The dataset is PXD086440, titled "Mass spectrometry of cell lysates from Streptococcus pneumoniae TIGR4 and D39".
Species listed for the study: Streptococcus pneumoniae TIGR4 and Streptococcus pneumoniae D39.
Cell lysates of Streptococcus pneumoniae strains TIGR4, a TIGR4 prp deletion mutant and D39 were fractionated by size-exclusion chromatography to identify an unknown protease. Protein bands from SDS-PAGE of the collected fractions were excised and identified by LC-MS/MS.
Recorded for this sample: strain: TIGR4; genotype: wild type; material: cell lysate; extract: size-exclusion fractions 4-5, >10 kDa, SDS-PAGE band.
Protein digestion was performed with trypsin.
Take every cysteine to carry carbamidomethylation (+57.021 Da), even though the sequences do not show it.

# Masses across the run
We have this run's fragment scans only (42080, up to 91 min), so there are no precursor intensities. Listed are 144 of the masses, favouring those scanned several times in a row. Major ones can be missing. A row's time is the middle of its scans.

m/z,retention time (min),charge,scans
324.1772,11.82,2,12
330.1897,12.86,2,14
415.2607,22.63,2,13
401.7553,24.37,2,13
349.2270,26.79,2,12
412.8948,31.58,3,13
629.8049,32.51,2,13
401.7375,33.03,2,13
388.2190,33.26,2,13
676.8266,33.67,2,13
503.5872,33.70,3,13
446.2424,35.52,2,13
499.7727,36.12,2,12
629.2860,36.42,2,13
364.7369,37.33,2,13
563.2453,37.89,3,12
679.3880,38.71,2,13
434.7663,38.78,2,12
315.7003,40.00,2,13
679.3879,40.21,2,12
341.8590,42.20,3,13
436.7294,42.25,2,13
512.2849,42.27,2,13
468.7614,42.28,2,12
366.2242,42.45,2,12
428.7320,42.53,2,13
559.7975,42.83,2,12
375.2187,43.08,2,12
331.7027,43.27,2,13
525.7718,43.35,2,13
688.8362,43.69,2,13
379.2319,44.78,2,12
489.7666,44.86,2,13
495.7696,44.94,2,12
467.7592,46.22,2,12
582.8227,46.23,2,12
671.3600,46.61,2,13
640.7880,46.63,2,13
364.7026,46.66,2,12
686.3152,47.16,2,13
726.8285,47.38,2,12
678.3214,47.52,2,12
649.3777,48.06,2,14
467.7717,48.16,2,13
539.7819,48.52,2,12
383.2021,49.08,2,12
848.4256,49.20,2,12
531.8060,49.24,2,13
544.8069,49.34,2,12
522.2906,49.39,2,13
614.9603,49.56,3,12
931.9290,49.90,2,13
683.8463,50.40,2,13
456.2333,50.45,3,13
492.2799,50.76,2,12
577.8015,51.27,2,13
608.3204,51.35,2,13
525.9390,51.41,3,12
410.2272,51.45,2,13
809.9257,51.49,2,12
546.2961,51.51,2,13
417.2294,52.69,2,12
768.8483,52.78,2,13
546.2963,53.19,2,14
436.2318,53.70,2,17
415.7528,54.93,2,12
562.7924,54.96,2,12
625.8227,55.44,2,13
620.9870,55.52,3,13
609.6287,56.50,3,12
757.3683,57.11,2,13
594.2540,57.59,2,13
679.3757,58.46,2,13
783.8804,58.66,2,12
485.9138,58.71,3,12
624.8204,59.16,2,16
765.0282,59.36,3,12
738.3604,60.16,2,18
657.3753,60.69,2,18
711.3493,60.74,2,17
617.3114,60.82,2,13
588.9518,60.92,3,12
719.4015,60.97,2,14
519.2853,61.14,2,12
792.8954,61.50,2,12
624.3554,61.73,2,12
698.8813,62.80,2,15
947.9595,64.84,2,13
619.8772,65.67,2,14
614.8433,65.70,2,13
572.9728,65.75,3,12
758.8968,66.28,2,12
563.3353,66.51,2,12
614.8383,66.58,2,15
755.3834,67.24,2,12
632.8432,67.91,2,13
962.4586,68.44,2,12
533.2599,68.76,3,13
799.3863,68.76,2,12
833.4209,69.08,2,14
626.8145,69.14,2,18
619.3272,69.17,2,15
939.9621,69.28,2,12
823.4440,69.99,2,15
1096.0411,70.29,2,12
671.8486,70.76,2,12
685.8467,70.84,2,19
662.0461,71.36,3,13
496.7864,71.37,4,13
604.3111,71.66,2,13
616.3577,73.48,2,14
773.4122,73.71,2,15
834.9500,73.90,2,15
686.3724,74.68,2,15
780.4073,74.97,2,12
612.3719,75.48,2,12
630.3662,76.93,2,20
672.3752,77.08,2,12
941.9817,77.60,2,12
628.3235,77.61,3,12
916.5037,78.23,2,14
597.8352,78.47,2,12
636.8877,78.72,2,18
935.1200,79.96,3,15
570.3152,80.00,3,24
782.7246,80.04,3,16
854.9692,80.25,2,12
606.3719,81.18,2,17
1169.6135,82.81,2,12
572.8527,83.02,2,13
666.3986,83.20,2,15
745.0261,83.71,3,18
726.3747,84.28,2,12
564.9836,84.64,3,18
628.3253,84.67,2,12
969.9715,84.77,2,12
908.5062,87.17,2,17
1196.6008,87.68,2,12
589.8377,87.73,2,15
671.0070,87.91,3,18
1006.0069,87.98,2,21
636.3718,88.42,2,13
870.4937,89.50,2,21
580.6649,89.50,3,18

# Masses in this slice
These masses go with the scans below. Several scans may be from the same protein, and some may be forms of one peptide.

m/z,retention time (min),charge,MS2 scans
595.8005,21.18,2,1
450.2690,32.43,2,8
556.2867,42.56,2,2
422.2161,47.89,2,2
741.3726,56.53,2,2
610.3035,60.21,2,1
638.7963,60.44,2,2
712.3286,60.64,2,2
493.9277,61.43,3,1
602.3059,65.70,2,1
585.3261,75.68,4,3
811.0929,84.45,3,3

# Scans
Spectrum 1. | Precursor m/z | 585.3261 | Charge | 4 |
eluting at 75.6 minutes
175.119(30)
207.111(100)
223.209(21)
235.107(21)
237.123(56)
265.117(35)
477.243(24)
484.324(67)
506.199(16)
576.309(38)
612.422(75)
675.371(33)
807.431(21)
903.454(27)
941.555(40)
Possible identities:
1) AYTYVKPGLASFVDVDKPVIR (high, 90%)
Annotation: a2 207.111, y5 612.422, y4 484.324, int YT-CO 237.123, y8 941.555, b11++ 576.309, int YT 265.117, y1 175.119, b2 235.107

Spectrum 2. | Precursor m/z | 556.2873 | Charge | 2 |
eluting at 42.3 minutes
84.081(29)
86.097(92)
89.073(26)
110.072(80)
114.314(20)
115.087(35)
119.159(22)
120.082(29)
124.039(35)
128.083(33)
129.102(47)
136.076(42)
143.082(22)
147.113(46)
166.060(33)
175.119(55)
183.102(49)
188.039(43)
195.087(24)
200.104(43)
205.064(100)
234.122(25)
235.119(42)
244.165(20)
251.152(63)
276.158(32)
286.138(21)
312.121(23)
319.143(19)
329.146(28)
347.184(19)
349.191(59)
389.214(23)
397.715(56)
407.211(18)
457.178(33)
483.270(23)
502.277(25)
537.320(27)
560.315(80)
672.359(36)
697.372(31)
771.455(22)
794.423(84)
Possible identities:
1) GM[+15.9949]LPHNTLGR (very high, 99%)
Annotation: b2 205.064, imm(L/I) 86.097, y7 794.423, y5 560.315, imm(H) 110.072, y6++ 349.191, y7++ 397.715, y1 175.119, y6 697.372

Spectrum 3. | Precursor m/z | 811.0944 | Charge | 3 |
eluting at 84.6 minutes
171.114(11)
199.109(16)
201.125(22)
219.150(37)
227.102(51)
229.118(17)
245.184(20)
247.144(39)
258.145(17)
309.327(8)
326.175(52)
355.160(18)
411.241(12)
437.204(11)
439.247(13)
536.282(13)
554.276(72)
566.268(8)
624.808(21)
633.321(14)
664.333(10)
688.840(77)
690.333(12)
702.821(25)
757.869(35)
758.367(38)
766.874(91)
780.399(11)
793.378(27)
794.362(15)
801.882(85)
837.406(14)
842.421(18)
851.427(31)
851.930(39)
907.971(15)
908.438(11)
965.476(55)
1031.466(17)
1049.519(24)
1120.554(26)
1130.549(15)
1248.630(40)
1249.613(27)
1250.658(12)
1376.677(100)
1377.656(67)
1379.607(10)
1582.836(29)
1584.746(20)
Possible identities:
1) VFVGAEHTHAAQQPEVLDISGLI (high, 90%)
Annotation: b13 1376.677, b15++ 801.882, b13++ 688.840, b18++ 965.476, int PE 227.102, b12 1248.630, b2 247.144, b16++ 13C 851.930, a2 219.150, b16++ 851.427, b15-NH3++ 793.378, b11 1120.554, b10 1049.519, int IS 201.125, b12++ 624.808, y2 245.184, b15-H2O 1584.746, int QPE 355.160, b16-H2O++ 842.421, int ISG 258.145, int EV 229.118, int PE-CO 199.109, b17++ 907.971, int GL 171.114

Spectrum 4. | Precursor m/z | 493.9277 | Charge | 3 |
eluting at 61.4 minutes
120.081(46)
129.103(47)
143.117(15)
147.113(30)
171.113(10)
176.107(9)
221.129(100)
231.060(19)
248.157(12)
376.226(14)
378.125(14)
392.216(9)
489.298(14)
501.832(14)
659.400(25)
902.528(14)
Possible identities:
1) TFDDVDKGILGATK (high, 90%)
Annotation: a2 221.129, y1-H2O 129.103, imm(F) 120.081, y1 147.113, y7 659.400, int DD 231.060, int GI-CO 143.117, y5 489.298, y9 902.528, int FDD 378.125, y4 376.226, y2 248.157, int GI 171.113

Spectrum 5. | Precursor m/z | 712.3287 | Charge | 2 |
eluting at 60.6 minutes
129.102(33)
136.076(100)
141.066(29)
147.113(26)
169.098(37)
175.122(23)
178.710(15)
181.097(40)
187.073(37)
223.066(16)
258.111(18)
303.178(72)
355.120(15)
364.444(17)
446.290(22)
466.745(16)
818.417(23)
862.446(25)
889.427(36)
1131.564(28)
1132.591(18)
Possible identities:
1) ADANYAENEWLK (low, 45%)
2) ADANYAENEWIK (low, 45%)
Annotation, taking the likeliest candidate: imm(Y) 136.076, b2 187.073, y7 889.427, y1-H2O 129.102, y1 147.113, y6 818.417, y3 446.290, b3 258.111, b4-NH3 355.120

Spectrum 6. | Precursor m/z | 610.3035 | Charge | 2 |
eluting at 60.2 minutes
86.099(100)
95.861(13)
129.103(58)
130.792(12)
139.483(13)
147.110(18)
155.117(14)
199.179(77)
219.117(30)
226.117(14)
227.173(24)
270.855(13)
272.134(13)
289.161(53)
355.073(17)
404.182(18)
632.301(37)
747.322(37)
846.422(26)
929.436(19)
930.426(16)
Possible identities:
1) LIM[+15.9949]VDLDDNR (very high, 99%)
Annotation: imm(L/I) 86.099, a2 199.179, y2 289.161, y5 632.301, y6 747.322, b2 227.173, y3 404.182, y2-NH3 272.134

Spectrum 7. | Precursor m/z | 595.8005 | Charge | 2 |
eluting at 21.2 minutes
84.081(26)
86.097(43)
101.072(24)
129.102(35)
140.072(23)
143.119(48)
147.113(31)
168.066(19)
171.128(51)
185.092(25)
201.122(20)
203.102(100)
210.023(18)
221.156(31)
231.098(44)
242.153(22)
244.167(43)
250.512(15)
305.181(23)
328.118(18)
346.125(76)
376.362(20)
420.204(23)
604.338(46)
Possible identities:
1) TEDLQALDASK (very high, 99%)
Annotation: a2 203.102, b3 346.125, y6 604.338, b2 231.098, imm(L/I) 86.097, y1-H2O 129.102, y1 147.113, imm(K-NH3) 84.081, imm(Q) 101.072, y4 420.204, y3 305.181, int LQ 242.153, b3-H2O 328.118

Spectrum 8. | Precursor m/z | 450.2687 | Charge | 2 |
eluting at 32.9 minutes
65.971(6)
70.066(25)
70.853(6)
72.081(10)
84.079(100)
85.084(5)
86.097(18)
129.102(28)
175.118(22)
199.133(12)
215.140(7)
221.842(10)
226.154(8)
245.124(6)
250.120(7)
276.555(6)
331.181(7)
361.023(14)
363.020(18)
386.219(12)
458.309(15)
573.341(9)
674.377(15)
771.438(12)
Possible identities:
1) KPTDAIVR (very high, 99%)
Annotation: imm(P) 70.066, y1 175.118, imm(L/I) 86.097, y6 674.377, y4 458.309, y7++ 386.219, y7 771.438, imm(V) 72.081, y5 573.341, b2 226.154

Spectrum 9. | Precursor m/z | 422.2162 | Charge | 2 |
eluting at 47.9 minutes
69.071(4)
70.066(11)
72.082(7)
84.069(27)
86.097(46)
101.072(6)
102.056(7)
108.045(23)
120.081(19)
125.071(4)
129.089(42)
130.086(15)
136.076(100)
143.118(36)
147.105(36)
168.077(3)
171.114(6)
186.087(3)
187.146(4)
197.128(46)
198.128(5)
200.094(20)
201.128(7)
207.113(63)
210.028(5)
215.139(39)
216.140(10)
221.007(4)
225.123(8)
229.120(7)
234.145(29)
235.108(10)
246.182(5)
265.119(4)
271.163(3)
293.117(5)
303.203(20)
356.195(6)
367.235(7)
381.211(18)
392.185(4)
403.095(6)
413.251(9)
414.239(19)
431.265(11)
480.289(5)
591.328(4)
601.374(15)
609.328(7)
Possible identities:
1) AYEVFSK (high, 95%)
Annotation: imm(Y) 136.076, a2 207.113, y2 234.145, imm(F) 120.081, y3 381.211, y1-NH3 130.086, b2 235.108, imm(V) 72.082, imm(E) 102.056, y5 609.328, y4 480.289, int YEV 392.185

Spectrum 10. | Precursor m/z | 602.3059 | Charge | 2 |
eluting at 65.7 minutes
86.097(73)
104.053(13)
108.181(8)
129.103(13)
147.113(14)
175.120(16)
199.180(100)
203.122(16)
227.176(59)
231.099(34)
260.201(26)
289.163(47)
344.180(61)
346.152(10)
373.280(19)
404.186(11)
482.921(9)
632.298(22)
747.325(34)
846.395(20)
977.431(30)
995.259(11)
Compared with scan 6, this peptide measures about 16.00 Da lighter. Shared peaks include scan 6's b2, y2, y3, y5 and y6.
Possible identities:
1) LIMVDLDDNR (very high, 99%)
Annotation: a2 199.180, imm(L/I) 86.097, b2 227.176, y2 289.163, y6 747.325, y8 977.431, y5 632.298, y7 846.395, y1 175.120, imm(M) 104.053, y3 404.186

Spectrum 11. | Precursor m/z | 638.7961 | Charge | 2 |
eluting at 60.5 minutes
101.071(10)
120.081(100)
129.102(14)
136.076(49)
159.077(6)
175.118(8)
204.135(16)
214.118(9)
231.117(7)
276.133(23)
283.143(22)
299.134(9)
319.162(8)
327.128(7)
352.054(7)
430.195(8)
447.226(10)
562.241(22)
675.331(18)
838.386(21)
Possible identities:
1) GAFYYLDQDGK (very high, 99%)
Annotation: imm(F) 120.081, imm(Y) 136.076, b3 276.133, y5 562.241, y7 838.386, y6 675.331, y2 204.135, y1-H2O 129.102, a2 101.071, y4 447.226, y4-NH3 430.195, y3 319.162

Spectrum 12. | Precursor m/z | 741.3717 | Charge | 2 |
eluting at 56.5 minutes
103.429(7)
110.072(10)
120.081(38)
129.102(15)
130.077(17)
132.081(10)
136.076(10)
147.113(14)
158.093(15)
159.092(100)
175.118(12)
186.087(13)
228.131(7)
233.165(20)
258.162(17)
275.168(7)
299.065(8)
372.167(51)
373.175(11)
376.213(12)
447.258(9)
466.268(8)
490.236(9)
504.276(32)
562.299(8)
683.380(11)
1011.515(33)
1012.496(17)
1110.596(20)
Possible identities:
1) NAWVGTSYVGATGAK (very high, 99%)
Annotation: imm(W) 159.092, b3 372.167, y11 1011.515, y6 504.276, y12 1110.596, y1-H2O 129.102, a2 158.093, y1 147.113, b2 186.087, y4 376.213, imm(Y) 136.076, y5 447.258, y3 275.168

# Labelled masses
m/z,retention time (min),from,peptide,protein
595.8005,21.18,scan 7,TEDLQALDASK,lytB
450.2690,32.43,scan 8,KPTDAIVR,"Alcohol dehydrogenase, zinc-containing (A0A0H2ZRI0)"
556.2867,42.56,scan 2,GM[+15.9949]LPHNTLGR,rplM
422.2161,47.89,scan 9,AYEVFSK,"Alcohol dehydrogenase, zinc-containing (A0A0H2ZRI0)"
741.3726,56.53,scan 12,NAWVGTSYVGATGAK,lytB
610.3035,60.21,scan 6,LIM[+15.9949]VDLDDNR,"Alcohol dehydrogenase, zinc-containing (A0A0H2ZRI0)"
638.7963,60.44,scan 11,GAFYYLDQDGK,lytB
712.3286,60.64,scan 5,ADANYAENEWLK (I or L uncertain),lytB
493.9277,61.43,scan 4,TFDDVDKGILGATK,lytB
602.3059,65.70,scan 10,LIMVDLDDNR,"Alcohol dehydrogenase, zinc-containing (A0A0H2ZRI0)"
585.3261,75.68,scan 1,AYTYVKPGLASFVDVDKPVIR,"Alcohol dehydrogenase, zinc-containing (A0A0H2ZRI0)"
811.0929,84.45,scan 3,VFVGAEHTHAAQQPEVLDISGLI,rplM

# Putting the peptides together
- Scans 1, 6, 8, 9 and 10: 4 peptides of Alcohol dehydrogenase, zinc-containing (SPD_1865, A0A0H2ZRI0). These scans cover residues 3-31, 195-204 and 328-334 of its 352 residues.
- Scans 2 and 3: 2 peptides of Large ribosomal subunit protein uL13 (rplM, A0A0H2ZMT8). These scans cover residues 109-118 and 126-148 of its 148 residues.
- Scans 4, 5, 7, 11 and 12: 5 peptides of Putative endo-beta-N-acetylglucosaminidase (lytB, P59205). These scans cover residues 59-70, 94-104, 108-122, 441-451 and 595-608 of its 658 residues.